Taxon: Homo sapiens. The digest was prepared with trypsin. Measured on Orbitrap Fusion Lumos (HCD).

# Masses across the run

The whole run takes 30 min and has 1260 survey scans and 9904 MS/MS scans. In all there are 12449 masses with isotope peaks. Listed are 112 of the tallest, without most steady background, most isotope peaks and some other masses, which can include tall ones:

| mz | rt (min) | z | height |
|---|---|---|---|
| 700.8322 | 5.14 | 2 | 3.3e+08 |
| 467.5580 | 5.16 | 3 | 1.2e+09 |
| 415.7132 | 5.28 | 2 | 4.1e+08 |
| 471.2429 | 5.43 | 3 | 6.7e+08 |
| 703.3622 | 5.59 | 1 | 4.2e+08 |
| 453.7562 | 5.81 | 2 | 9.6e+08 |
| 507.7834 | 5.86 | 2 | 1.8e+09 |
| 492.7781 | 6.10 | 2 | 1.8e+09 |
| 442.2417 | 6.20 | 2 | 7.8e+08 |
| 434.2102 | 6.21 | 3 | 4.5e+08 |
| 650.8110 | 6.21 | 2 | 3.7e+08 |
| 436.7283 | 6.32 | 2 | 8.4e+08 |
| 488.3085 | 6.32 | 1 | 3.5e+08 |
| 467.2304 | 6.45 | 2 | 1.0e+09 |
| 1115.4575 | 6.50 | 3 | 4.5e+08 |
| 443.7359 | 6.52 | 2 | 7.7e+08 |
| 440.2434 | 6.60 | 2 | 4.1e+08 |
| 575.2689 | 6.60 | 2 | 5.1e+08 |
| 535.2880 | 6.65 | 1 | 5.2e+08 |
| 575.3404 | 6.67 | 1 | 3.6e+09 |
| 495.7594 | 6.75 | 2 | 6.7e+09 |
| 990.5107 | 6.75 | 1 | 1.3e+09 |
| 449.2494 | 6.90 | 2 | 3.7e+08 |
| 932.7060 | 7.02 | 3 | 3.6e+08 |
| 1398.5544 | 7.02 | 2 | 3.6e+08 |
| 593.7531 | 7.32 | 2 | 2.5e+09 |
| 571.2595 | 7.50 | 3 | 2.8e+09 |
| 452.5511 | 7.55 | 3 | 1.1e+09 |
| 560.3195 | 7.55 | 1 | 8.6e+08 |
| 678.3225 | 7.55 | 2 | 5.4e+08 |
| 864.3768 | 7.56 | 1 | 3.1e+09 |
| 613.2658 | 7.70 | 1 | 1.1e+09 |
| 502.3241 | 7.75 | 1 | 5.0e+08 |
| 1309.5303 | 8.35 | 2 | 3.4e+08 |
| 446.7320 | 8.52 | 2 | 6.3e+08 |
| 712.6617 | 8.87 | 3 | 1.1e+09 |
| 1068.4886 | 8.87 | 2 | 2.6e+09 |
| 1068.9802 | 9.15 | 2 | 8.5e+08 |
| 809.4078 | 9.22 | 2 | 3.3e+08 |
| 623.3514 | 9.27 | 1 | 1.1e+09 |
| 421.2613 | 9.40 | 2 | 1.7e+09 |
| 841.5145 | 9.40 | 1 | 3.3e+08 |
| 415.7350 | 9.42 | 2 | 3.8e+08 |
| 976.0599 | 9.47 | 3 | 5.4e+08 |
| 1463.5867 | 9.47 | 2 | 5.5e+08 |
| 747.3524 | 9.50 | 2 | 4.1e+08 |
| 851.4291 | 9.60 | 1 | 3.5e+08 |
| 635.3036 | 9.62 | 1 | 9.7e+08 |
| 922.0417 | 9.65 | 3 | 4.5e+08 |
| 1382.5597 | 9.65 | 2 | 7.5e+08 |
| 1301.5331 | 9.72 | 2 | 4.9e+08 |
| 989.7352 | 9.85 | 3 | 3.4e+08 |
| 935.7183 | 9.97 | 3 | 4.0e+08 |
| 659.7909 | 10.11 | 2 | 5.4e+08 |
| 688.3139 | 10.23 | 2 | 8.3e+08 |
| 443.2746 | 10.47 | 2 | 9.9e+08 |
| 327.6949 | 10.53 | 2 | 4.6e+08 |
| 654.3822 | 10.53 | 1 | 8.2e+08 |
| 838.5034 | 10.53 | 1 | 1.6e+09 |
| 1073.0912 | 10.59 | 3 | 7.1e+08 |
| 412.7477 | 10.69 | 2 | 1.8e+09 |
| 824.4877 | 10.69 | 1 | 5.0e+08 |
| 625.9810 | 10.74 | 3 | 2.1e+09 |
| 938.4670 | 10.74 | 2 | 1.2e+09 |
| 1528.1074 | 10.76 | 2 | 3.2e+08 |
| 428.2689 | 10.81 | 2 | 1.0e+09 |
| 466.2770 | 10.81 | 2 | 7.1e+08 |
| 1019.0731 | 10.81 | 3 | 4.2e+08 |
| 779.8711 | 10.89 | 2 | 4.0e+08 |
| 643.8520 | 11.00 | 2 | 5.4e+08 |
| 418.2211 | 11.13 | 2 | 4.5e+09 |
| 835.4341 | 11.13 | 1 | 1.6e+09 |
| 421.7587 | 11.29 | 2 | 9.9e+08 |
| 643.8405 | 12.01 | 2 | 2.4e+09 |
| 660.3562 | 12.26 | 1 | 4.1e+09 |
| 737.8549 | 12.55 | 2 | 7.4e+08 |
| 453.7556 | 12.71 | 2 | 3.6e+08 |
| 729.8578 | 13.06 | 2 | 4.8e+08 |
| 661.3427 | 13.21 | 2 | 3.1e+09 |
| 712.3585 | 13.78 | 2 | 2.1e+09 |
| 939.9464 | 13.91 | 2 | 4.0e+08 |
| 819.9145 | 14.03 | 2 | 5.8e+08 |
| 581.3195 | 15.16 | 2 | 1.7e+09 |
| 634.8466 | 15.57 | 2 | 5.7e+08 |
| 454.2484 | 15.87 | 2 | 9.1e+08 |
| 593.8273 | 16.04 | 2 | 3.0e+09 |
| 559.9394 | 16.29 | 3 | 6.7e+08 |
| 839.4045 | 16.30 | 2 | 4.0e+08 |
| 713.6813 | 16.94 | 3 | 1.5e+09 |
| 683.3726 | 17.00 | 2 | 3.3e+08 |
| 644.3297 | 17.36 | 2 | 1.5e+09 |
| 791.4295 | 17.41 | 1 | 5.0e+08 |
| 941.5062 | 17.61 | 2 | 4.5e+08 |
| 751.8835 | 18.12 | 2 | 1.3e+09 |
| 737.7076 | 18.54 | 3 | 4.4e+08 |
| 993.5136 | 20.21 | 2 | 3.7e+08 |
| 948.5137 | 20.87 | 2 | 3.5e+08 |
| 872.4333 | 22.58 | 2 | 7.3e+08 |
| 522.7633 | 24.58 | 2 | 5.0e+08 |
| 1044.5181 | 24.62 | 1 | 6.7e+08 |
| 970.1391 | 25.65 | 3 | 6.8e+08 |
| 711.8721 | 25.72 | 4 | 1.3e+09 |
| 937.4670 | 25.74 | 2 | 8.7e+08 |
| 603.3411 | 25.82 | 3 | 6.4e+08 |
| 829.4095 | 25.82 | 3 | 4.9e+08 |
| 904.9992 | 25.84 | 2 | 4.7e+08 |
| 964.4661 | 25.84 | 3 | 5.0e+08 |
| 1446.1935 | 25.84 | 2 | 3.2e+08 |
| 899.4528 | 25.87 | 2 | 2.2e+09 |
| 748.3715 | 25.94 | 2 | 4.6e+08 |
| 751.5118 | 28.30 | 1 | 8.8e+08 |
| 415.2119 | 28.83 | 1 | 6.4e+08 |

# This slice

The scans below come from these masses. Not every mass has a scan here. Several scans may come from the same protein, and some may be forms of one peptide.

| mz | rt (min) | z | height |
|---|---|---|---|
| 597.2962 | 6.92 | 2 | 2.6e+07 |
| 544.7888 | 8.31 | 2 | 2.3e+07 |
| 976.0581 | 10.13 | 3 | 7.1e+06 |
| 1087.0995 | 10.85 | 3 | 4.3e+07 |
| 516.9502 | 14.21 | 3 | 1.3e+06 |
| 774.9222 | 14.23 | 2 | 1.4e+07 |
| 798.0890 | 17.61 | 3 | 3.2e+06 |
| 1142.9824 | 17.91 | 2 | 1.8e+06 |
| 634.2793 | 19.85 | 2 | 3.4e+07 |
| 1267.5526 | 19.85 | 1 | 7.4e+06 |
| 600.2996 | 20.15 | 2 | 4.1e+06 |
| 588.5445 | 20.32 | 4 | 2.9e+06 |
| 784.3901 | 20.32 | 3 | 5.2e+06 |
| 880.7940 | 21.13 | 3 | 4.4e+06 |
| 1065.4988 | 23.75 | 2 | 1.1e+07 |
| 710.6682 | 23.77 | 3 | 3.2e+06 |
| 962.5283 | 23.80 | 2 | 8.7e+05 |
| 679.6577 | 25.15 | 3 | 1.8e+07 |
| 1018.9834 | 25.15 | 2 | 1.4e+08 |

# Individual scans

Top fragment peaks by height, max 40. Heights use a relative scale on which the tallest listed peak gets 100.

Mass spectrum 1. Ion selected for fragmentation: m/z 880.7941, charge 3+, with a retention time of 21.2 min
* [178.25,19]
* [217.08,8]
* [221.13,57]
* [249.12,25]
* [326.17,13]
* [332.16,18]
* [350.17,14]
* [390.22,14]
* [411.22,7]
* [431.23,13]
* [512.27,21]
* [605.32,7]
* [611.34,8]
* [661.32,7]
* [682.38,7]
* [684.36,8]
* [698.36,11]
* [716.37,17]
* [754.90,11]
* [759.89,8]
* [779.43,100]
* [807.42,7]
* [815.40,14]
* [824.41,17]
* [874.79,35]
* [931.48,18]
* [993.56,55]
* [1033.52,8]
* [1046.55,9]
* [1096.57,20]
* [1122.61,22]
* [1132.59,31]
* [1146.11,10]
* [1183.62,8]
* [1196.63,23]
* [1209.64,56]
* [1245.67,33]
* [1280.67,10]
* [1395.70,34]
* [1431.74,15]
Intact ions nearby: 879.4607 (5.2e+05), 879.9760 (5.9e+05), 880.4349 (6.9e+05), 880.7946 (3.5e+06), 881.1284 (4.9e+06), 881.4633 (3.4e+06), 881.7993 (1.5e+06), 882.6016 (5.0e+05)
Candidate peptides:
* TFTVTEKPEVIDASELTPAVTTYK: secure
Fragment matches:
internal SE 217.08
a2 221.13
b2 249.12
internal PEV 326.17
b3-H2O 332.16
b3 350.17
y7 2+ 390.22
y3 411.22
b4-H2O 431.23
y4 512.27
y11 2+ 605.32
y5 611.34
b6-H2O 661.32
y6 682.38
y13 2+ 698.36
b13 2+ 716.37
y14 2+ 754.90
b14 2+ 759.89
y7 779.43
b7 807.42
b15-H2O 2+ 815.40
b15 2+ 824.41
p-H2O 3+ 874.79
b17 2+ 931.48
y9 993.56
b9 1033.52
y20 2+ 1096.57
y10 1122.61
b10 1132.59
y21 2+ 1146.11
y22 2+ 1196.63
y11 1209.64
b11 1245.67
y12 1280.67
y13 1395.70
b13 1431.74

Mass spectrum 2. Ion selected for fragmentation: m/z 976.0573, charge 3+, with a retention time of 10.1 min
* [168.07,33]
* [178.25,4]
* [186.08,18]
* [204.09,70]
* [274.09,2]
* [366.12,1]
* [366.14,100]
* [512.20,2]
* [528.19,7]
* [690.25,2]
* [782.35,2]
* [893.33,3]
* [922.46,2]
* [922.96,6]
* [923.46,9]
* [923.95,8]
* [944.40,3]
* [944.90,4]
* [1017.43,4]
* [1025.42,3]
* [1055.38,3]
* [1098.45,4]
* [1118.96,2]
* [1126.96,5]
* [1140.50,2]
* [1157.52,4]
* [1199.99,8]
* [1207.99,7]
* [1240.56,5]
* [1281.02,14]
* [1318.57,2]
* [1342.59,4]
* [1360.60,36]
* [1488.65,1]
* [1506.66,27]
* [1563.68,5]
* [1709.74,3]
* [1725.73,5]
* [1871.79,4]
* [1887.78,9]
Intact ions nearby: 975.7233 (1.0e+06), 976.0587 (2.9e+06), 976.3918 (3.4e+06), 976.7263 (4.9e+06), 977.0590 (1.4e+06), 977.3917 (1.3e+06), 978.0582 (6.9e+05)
Candidate peptides: unassigned

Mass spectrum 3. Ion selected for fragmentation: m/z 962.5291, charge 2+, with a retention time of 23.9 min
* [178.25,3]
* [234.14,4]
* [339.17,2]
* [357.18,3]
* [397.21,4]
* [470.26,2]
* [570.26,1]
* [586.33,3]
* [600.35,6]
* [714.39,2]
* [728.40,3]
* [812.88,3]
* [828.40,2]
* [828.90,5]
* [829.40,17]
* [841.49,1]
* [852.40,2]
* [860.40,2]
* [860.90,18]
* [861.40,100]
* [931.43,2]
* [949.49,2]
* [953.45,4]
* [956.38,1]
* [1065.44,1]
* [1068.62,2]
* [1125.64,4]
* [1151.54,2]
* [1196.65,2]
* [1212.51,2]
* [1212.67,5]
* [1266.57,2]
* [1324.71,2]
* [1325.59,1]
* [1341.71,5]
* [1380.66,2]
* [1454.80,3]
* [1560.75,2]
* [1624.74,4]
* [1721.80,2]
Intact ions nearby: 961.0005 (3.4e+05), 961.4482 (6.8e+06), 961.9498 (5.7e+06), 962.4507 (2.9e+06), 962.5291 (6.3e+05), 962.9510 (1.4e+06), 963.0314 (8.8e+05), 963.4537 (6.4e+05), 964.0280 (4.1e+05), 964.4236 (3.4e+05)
Candidate peptides:
* EVQLVETGGGLIQPGGSLR(me): outside chance
Fragment matches:
b3-H2O 339.17
b3 357.18
b4 470.26
y6 600.35
y7 728.40
y8 841.49
y11 1068.62
y12 1125.64
b12 1196.65
b13 1324.71
y15 1454.80

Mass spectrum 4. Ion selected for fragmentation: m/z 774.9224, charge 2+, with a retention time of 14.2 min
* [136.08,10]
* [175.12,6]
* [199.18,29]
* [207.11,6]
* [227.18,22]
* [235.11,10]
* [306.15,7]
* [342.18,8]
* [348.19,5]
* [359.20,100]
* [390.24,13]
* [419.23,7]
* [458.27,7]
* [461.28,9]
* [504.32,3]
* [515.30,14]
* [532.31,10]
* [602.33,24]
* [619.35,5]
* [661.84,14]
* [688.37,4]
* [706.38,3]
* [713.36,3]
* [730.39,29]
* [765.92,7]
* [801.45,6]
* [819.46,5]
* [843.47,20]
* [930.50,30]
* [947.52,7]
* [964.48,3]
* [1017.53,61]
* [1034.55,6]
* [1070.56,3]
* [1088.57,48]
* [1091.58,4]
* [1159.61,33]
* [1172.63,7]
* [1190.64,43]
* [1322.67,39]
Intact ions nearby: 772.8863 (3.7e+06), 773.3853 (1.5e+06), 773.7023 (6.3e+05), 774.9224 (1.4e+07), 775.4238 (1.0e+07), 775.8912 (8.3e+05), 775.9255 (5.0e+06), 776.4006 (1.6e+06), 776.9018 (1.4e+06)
Candidate peptides:
* LIYAASSLQSGVPSR: secure
Fragment matches:
imm(Y) 136.08
y1 175.12
a2 199.18
internal YA-CO 207.11
b2 227.18
internal YA 235.11
internal YAA 306.15
y3-NH3 342.18
internal IYA 348.19
y3 359.20
b3 390.24
internal IYAA 419.23
y4 458.27
b4 461.28
a5 504.32
y5 515.30
b5 532.31
y6 602.33
b6 619.35
y13 2+ 661.84
b7-H2O 688.37
b7 706.38
y7-NH3 713.36
y7 730.39
p-H2O 2+ 765.92
b8-H2O 801.45
b8 819.46
y8 843.47
y9 930.50
b9 947.52
y10 1017.53
b10 1034.55
y11-H2O 1070.56
y11 1088.57
b11 1091.58
y12 1159.61
b12-H2O 1172.63
b12 1190.64
y13 1322.67

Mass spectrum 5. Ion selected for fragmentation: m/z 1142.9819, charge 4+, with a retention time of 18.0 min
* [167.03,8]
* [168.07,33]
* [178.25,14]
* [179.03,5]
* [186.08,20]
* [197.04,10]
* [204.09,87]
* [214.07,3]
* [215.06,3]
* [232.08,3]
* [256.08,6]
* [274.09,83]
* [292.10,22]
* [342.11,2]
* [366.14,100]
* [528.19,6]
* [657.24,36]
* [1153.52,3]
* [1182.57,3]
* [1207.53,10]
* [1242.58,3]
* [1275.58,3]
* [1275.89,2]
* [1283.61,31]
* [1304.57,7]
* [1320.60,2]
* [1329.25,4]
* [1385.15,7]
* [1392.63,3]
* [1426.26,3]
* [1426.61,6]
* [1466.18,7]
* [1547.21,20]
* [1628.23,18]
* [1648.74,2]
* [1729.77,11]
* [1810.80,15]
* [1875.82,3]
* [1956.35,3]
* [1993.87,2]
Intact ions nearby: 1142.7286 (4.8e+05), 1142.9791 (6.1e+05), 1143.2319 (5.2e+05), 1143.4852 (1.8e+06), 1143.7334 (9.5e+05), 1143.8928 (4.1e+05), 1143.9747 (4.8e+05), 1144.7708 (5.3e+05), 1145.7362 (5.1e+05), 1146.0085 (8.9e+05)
Candidate peptides: none found

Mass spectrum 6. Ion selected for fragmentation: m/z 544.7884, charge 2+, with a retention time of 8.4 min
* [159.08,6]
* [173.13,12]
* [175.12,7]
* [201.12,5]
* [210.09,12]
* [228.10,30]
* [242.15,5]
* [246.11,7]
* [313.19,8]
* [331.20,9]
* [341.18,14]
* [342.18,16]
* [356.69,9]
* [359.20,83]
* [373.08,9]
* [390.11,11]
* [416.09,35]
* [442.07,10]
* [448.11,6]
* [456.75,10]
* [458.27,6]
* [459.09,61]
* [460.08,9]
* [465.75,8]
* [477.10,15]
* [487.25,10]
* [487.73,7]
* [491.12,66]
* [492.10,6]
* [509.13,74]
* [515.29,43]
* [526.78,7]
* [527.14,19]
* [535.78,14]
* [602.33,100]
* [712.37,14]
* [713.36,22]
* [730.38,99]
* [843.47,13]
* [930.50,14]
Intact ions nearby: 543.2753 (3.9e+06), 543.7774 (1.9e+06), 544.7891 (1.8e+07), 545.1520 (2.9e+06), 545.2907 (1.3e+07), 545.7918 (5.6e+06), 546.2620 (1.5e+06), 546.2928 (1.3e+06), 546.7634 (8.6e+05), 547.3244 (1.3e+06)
Compared with scan 4, this peptide measures about 460.27 Da lighter. Recurring here: that scan's y1, y3, y4, y5, y6, y8 and y9. Shifted by that mass: scan 4's b6 to 159.08 (b2 here), b7 to 246.11 (b3 here), b9 to 487.25 (b5 here).
Candidate peptides:
* ASSLQSGVPSR: secure
Fragment matches:
b2 159.08
internal SL-CO 173.13
y1 175.12
internal SL 201.12
b3-H2O 228.10
internal LQ 242.15
b3 246.11
b4-H2O 341.18
y3-NH3 342.18
y7-H2O 2+ 356.69
y3 359.20
y9-H2O 2+ 456.75
y4 458.27
y9 2+ 465.75
b5 487.25
y5 515.29
p-H2O 2+ 535.78
y6 602.33
b8-H2O 712.37
y8 843.47
y9 930.50

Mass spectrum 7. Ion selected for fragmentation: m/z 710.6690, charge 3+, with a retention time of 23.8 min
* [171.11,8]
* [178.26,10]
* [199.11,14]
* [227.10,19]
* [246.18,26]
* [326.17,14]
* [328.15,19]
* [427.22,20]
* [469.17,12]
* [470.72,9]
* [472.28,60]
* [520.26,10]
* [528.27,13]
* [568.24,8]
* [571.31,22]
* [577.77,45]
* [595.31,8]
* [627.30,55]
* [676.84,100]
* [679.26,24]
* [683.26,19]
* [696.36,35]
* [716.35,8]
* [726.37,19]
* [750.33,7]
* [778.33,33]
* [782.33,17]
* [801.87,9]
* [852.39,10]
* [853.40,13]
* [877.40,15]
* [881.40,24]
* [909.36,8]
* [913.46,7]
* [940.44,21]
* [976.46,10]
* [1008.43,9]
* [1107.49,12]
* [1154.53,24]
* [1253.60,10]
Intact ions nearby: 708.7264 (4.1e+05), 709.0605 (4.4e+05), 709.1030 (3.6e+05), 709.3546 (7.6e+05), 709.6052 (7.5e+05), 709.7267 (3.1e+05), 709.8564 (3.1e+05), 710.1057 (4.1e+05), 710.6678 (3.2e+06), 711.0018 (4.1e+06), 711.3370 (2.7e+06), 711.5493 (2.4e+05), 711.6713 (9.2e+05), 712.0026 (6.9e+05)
Candidate peptides:
* TPEVTC(triox)VVVDVSHEDPEVK: probable
Fragment matches:
a2 171.11
b2 199.11
internal PE 227.10
y2 246.18
internal PEV 326.17
b3 328.15
b4 427.22
internal SHED 469.17
y8 2+ 470.72
y4 472.28
y9 2+ 520.26
b5 528.27
y10 2+ 577.77
y11 2+ 627.30
y12 2+ 676.84
b6 679.26
y6 716.35
y13 2+ 726.37
a7 750.33
b7 778.33
y14 2+ 801.87
y15 2+ 852.39
y7 853.40
b8 877.40
y8 940.44
b9 976.46
y10 1154.53
y11 1253.60

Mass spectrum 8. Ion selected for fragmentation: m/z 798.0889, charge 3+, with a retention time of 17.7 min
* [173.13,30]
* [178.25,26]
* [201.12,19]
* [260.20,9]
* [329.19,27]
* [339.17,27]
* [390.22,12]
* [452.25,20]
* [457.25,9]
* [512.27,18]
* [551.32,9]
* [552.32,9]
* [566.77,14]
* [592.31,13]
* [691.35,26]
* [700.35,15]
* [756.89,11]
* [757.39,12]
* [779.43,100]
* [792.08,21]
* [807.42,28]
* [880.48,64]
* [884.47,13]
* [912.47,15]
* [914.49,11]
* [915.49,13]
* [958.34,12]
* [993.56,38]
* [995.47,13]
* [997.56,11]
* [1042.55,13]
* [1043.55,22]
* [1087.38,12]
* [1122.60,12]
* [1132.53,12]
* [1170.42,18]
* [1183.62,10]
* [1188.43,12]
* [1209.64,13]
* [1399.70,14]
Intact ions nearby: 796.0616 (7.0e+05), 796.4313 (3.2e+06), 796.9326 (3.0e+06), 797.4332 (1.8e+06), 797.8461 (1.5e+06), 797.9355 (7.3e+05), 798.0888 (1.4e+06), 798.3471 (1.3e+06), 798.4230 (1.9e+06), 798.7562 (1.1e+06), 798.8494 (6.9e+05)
Against scan 1, this peptide measures about 248.12 Da lighter. The peaks in common include that scan's y4, y7, y7 2+, y9, y10 and y11. Moved by the same mass, divided by the ion's charge: scan 1's b10 to 884.47 (b8 here), b11 to 997.56 (b9 here), b13 to 1183.62 (b11 here), b13 2+ to 592.31 (b11 2+ here), b15 2+ to 700.35 (b13 2+ here).
Candidate peptides:
* TVTEKPEVIDASELTPAVTTYK: probable
Fragment matches:
a2 173.13
b2 201.12
y7 2+ 390.22
y4 512.27
b11 2+ 592.31
b13-H2O 2+ 691.35
b13 2+ 700.35
b14 2+ 756.89
b14 2+ iso1 757.39
y7 779.43
p-H2O 3+ 792.08
b15 2+ 807.42
y8 880.48
b8 884.47
y9 993.56
b9 997.56
y10 1122.60
b11 1183.62
y11 1209.64
b13 1399.70

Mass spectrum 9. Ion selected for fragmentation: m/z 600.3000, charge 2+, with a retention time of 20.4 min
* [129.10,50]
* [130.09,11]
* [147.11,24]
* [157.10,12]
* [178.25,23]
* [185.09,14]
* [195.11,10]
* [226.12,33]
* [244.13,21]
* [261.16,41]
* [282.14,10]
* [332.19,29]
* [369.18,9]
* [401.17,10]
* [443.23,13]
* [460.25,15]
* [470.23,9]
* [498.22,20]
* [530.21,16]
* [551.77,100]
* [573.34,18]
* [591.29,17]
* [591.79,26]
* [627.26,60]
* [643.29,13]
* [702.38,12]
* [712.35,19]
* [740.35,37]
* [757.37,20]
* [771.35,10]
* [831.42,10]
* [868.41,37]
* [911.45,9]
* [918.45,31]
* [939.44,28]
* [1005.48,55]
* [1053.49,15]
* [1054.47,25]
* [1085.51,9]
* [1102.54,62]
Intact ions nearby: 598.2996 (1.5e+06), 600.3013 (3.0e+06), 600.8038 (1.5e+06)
Candidate peptides:
* PPSSEELQANK: secure
Fragment matches:
y1-H2O 129.10
y1-NH3 130.09
y1 147.11
internal PS-CO 157.10
internal PS 185.09
b2 195.11
y2-NH3 244.13
y2 261.16
b3 282.14
y3 332.19
b4 369.18
internal PSSE 401.17
y4-NH3 443.23
y4 460.25
a5 470.23
b5 498.22
internal PSSEE 530.21
y10 2+ 551.77
y5 573.34
p-H2O 2+ 591.29
p-NH3 2+ 591.79
b6 627.26
internal PSSEEL 643.29
y6 702.38
a7 712.35
b7 740.35
y7 831.42
b8 868.41
a9 911.45
y8 918.45
b9 939.44
y9 1005.48
b10 1053.49
y10-NH3 1085.51
y10 1102.54

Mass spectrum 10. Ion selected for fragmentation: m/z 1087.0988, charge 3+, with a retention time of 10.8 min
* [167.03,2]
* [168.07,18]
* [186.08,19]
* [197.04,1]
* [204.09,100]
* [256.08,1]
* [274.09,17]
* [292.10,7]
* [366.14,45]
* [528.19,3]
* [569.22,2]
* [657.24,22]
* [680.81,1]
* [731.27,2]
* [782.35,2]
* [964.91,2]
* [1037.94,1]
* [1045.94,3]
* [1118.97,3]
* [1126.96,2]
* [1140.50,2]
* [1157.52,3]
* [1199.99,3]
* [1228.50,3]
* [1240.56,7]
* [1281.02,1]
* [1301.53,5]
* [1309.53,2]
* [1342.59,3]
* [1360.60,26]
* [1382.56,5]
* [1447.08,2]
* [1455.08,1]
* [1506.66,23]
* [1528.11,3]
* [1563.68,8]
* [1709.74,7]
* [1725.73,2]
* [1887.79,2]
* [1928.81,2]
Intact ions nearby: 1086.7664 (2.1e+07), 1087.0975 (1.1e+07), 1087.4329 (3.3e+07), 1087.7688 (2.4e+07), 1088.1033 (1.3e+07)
Candidate peptides: no reliable match

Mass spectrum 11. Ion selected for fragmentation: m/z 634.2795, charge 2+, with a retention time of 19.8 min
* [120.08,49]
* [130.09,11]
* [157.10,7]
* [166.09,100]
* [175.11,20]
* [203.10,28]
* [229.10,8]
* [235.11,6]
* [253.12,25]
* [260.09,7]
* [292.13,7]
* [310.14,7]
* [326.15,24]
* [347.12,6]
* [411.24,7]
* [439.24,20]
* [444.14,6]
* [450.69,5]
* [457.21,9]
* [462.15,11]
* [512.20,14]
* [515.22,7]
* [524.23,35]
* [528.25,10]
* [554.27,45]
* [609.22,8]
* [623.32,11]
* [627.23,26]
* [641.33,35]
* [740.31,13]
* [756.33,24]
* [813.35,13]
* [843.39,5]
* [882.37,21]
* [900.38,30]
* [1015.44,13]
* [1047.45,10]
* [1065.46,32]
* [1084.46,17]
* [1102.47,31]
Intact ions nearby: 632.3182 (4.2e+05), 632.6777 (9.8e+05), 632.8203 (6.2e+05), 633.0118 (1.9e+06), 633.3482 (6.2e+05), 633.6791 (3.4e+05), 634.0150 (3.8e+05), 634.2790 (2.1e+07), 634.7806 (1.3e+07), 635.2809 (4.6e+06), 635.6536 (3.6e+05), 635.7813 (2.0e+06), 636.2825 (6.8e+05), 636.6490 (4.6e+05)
Candidate peptides:
* TTPPMLDSDGSF: secure
Fragment matches:
imm(F) 120.08
y1 166.09
a2 175.11
b2 203.10
internal PM 229.10
y2-H2O 235.11
y2 253.12
internal SDG 260.09
y3-H2O 292.13
y3 310.14
internal PPM 326.15
internal SDGS 347.12
internal PPML 439.24
internal PMLD 457.21
y5 512.20
b5 528.25
internal PPMLD 554.27
y6-H2O 609.22
b6-H2O 623.32
y6 627.23
b6 641.33
y7 740.31
b8 843.39
b10 1015.44
y10-H2O 1047.45
y10 1065.46
b11-H2O 1084.46
b11 1102.47

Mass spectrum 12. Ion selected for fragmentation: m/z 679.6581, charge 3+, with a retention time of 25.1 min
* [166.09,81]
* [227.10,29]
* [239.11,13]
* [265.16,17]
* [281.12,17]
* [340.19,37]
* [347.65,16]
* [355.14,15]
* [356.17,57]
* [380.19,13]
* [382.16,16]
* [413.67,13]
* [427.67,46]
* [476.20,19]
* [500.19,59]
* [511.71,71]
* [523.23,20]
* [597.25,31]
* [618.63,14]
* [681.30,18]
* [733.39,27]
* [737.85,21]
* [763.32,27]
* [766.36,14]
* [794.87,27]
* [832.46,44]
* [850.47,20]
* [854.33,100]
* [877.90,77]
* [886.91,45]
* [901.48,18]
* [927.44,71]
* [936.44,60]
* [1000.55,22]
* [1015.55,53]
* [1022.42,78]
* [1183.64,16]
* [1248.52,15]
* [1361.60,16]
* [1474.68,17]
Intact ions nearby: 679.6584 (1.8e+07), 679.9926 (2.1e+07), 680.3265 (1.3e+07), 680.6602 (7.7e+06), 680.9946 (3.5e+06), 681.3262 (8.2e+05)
Candidate peptides:
* THTC(cam)PPC(cam)PAPELLGGPSVF: secure
Fragment matches:
y1 166.09
internal PE 227.10
b2 239.11
y2 265.16
internal PEL 340.19
b6 2+ 347.65
internal C(cam)PP 355.14
b7 2+ 427.67
b8 2+ 476.20
b4 500.19
b9 2+ 511.71
internal PPC(cam)PA 523.23
b5 597.25
b12 2+ 681.30
b13 2+ 737.85
b14 2+ 766.36
b15 2+ 794.87
b7 854.33
b17-H2O 2+ 877.90
b17 2+ 886.91
b18-H2O 2+ 927.44
b18 2+ 936.44
y10 1015.55
b9 1022.42
y12 1183.64
b11 1248.52
b12 1361.60
b13 1474.68

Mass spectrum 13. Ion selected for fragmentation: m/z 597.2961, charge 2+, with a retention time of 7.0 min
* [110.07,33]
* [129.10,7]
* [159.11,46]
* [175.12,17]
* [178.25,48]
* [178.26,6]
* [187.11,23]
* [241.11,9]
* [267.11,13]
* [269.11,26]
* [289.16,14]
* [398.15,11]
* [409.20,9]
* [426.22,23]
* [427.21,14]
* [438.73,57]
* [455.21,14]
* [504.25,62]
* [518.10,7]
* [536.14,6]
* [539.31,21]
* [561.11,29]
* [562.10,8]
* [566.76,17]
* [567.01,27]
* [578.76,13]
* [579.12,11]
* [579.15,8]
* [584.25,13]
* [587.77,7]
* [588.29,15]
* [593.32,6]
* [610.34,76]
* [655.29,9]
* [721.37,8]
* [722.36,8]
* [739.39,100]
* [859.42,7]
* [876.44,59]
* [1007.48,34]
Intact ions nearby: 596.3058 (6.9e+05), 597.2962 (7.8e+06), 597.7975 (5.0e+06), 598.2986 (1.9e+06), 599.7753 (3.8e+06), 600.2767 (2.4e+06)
Candidate peptides:
* SVMHEALHNR: secure
Fragment matches:
imm(H) 110.07
a2 159.11
y1 175.12
b2 187.11
internal MH-CO 241.11
internal HE 267.11
internal MH 269.11
y2 289.16
internal MHE 398.15
y3-NH3 409.20
y3 426.22
a4 427.21
y7 2+ 438.73
b4 455.21
y8 2+ 504.25
y4 539.31
b5 584.25
p-H2O 2+ 588.29
y5-NH3 593.32
y5 610.34
b6 655.29
y6-H2O 721.37
y6-NH3 722.36
y6 739.39
y7-NH3 859.42
y7 876.44
y8 1007.48

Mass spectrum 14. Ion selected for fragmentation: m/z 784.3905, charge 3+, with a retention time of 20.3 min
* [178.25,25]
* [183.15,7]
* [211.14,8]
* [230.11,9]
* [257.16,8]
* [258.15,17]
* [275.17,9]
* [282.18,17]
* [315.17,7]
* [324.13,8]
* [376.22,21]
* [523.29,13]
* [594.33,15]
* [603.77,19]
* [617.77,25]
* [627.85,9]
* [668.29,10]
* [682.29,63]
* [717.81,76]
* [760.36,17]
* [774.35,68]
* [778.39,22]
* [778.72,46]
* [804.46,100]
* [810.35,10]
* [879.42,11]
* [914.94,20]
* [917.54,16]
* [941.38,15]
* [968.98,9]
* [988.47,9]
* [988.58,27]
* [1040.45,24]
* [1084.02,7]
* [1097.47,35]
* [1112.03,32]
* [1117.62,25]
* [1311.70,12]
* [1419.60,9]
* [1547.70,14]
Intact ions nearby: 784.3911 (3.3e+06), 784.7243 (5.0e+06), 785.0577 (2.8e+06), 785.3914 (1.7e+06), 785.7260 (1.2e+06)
Candidate peptides:
* KGETFSC(cam)MVGHEALPLAFTQK: secure
Fragment matches:
internal LP-CO 183.15
internal LP 211.14
internal TQ 230.11
y2-H2O 257.16
y2-NH3 258.15
y2 275.17
internal ALP 282.18
b3 315.17
internal GHE 324.13
y3 376.22
y4 523.29
y5 594.33
b11 2+ 617.77
y11 2+ 627.85
b12 2+ 682.29
b13 2+ 717.81
b14 2+ 774.35
p-H2O 3+ 778.39
p-NH3 3+ 778.72
y7 804.46
b7 810.35
b16 2+ 879.42
b17 2+ 914.94
y8 917.54
b8 941.38
b18 2+ 988.47
y9 988.58
b9 1040.45
b10 1097.47
y20 2+ 1112.03
y10 1117.62
y12 1311.70
b14 1547.70

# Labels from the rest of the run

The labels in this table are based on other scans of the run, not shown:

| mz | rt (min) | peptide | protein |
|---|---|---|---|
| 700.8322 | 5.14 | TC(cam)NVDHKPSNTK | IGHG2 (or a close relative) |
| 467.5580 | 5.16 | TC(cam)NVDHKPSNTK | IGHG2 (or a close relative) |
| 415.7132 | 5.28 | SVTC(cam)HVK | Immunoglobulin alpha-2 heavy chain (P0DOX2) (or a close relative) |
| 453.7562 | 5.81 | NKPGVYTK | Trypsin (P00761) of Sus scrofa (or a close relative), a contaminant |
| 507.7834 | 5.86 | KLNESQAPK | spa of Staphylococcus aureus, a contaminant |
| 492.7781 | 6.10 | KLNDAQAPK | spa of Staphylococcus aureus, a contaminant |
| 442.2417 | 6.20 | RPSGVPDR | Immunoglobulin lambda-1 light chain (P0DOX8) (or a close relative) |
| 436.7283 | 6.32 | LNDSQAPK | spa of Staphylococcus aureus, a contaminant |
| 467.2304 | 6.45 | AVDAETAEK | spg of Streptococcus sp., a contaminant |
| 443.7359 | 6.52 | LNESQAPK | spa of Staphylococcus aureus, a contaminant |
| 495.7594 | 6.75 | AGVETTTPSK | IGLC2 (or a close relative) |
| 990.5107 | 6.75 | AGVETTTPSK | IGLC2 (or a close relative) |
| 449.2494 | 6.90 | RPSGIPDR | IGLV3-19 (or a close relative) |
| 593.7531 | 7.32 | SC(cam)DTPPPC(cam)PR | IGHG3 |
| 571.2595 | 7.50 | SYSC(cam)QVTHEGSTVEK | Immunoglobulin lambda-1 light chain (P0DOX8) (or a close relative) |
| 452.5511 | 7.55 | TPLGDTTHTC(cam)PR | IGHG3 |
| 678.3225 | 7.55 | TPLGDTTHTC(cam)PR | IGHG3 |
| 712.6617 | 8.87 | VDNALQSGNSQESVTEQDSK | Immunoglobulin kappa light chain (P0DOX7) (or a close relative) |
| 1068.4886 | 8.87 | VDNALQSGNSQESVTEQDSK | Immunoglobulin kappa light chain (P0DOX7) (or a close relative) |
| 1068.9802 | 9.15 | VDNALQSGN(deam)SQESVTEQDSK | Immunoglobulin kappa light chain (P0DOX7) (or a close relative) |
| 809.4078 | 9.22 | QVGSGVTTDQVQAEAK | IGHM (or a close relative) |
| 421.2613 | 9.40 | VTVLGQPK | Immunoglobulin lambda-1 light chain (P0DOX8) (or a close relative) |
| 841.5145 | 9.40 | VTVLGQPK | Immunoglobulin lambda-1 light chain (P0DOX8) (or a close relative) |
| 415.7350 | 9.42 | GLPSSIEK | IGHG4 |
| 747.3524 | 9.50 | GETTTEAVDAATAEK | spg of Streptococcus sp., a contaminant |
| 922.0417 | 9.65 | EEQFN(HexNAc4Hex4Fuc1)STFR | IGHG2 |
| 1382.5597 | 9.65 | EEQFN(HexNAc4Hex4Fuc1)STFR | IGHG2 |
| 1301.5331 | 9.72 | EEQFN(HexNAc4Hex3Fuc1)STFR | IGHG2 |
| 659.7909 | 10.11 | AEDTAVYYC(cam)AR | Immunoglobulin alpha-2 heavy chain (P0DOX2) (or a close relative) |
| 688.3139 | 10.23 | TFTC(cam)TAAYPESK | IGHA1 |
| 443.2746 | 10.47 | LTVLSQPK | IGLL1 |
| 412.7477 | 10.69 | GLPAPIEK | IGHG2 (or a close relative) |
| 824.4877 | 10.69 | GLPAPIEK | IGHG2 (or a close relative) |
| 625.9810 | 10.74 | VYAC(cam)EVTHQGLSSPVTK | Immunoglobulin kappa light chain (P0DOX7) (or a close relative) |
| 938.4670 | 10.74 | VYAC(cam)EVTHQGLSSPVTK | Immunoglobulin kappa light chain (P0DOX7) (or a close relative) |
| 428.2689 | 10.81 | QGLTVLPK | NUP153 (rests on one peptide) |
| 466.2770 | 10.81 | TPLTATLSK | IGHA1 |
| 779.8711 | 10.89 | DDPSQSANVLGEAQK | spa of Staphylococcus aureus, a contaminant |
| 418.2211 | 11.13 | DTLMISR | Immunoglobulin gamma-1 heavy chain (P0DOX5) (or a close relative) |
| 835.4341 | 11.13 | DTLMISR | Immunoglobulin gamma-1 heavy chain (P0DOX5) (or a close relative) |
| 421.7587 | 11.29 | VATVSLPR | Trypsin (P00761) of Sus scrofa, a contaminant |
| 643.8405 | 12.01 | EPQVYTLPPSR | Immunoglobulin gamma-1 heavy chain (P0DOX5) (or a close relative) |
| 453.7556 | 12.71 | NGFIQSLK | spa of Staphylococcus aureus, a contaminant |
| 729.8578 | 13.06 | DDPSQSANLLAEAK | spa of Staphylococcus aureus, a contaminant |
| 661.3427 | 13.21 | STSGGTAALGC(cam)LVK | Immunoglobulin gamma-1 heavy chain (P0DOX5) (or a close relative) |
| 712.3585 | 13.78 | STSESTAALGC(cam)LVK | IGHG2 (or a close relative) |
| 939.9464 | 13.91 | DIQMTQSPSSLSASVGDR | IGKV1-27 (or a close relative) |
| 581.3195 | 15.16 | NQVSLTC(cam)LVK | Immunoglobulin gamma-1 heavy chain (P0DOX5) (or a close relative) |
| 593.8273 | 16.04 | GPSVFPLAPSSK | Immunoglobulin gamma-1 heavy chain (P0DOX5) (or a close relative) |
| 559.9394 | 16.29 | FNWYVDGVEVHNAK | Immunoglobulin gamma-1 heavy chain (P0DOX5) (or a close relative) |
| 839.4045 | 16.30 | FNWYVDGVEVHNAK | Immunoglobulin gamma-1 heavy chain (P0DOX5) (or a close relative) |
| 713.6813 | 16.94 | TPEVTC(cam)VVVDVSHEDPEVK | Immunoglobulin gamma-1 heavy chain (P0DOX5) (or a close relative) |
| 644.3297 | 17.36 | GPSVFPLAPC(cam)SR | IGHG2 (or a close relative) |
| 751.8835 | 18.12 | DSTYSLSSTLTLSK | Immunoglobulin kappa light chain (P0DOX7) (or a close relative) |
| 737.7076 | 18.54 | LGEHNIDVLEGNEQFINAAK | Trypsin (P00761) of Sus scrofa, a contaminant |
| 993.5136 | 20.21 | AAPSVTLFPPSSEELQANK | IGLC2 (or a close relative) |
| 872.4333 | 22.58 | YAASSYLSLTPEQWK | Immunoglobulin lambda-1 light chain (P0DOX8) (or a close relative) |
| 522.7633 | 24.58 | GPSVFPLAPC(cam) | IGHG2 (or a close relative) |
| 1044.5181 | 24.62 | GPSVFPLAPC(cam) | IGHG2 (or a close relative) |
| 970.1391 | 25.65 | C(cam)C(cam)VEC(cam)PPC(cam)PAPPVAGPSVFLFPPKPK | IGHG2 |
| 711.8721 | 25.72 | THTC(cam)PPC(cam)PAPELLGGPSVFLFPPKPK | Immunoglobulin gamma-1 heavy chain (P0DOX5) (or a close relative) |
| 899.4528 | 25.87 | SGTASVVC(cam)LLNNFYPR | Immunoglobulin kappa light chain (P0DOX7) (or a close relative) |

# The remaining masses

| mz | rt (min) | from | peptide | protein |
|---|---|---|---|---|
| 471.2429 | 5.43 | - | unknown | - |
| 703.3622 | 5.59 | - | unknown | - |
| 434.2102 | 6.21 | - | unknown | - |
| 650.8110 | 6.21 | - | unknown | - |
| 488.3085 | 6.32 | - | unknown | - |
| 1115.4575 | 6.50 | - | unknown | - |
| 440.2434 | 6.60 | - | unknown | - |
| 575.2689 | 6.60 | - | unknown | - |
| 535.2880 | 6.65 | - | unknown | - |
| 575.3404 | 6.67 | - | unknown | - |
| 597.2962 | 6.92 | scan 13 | SVMHEALHNR | IGHG3 |
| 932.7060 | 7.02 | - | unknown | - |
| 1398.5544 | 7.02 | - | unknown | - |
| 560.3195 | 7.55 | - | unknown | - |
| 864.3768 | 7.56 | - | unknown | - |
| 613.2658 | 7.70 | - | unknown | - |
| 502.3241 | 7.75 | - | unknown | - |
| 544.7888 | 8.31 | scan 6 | ASSLQSGVPSR | IGKV1-39 (or a close relative) |
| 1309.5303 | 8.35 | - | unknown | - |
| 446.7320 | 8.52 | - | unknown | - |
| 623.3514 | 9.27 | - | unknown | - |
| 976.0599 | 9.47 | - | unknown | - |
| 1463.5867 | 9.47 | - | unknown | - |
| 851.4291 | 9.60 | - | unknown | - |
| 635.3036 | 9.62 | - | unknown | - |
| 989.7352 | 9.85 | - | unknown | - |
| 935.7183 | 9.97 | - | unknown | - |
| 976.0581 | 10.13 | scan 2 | unknown | - |
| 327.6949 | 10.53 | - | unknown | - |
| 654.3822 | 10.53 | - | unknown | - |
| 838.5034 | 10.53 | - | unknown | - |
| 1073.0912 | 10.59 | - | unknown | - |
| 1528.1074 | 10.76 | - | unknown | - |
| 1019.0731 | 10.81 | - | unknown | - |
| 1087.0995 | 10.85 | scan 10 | unknown | - |
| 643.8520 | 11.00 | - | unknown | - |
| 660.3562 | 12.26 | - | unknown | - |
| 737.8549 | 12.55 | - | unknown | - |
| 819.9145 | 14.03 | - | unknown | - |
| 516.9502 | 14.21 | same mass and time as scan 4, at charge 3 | LIYAASSLQSGVPSR | IGKV1-39 (or a close relative) |
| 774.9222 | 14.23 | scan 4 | LIYAASSLQSGVPSR | IGKV1-39 (or a close relative) |
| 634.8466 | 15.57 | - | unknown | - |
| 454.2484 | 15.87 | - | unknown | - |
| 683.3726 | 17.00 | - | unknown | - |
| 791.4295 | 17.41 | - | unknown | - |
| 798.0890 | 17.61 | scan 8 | TVTEKPEVIDASELTPAVTTYK | spg of Streptococcus sp., a contaminant |
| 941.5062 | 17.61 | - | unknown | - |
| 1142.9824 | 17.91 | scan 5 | unknown | - |
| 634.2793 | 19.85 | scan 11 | TTPPMLDSDGSF | IGHG2 (or a close relative) |
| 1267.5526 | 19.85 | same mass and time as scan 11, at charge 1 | TTPPMLDSDGSF | IGHG2 (or a close relative) |
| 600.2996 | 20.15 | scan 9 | PPSSEELQANK | Immunoglobulin lambda-1 light chain (P0DOX8) (or a close relative) |
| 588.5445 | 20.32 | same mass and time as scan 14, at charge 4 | KGETFSC(cam)MVGHEALPLAFTQK | Immunoglobulin alpha-2 heavy chain (P0DOX2) (or a close relative) |
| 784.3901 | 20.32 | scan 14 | KGETFSC(cam)MVGHEALPLAFTQK | Immunoglobulin alpha-2 heavy chain (P0DOX2) (or a close relative) |
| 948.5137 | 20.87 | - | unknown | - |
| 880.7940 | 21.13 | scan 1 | TFTVTEKPEVIDASELTPAVTTYK | spg of Streptococcus sp., a contaminant |
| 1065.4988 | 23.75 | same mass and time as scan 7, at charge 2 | TPEVTC(triox)VVVDVSHEDPEVK | Immunoglobulin gamma-1 heavy chain (P0DOX5) (or a close relative) |
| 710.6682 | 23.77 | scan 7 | TPEVTC(triox)VVVDVSHEDPEVK | Immunoglobulin gamma-1 heavy chain (P0DOX5) (or a close relative) |
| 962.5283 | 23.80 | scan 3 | EVQLVETGGGLIQPGGSLR(me) (only a guess) | Immunoglobulin alpha-2 heavy chain (P0DOX2) (or a close relative), if the peptide is right |
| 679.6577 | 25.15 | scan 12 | THTC(cam)PPC(cam)PAPELLGGPSVF | Immunoglobulin gamma-1 heavy chain (P0DOX5) (or a close relative) |
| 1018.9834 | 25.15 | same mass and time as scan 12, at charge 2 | THTC(cam)PPC(cam)PAPELLGGPSVF | Immunoglobulin gamma-1 heavy chain (P0DOX5) (or a close relative) |
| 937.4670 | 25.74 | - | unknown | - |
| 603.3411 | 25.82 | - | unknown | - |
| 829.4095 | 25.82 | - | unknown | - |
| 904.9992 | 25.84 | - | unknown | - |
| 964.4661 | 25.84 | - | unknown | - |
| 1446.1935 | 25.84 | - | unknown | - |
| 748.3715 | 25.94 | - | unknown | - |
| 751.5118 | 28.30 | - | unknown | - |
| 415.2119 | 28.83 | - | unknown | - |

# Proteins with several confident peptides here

- Scans 1 and 8: 2 peptides of Immunoglobulin G-binding protein G (spg, P06654, Streptococcus sp.), a common contaminant. These scans cover residues 277-300 of its 448 residues.
- Scans 4 and 6: 2 peptides of Immunoglobulin kappa variable 1-39 (IGKV1-39, P01597). These scans cover residues 69-83 of its 117 residues. Each could also come from a close relative.
- Scans 7 and 12: 2 peptides of Immunoglobulin gamma-1 heavy chain (P0DOX5). These scans cover residues 225-243 and 258-276 of its 449 residues. Each could also come from a close relative.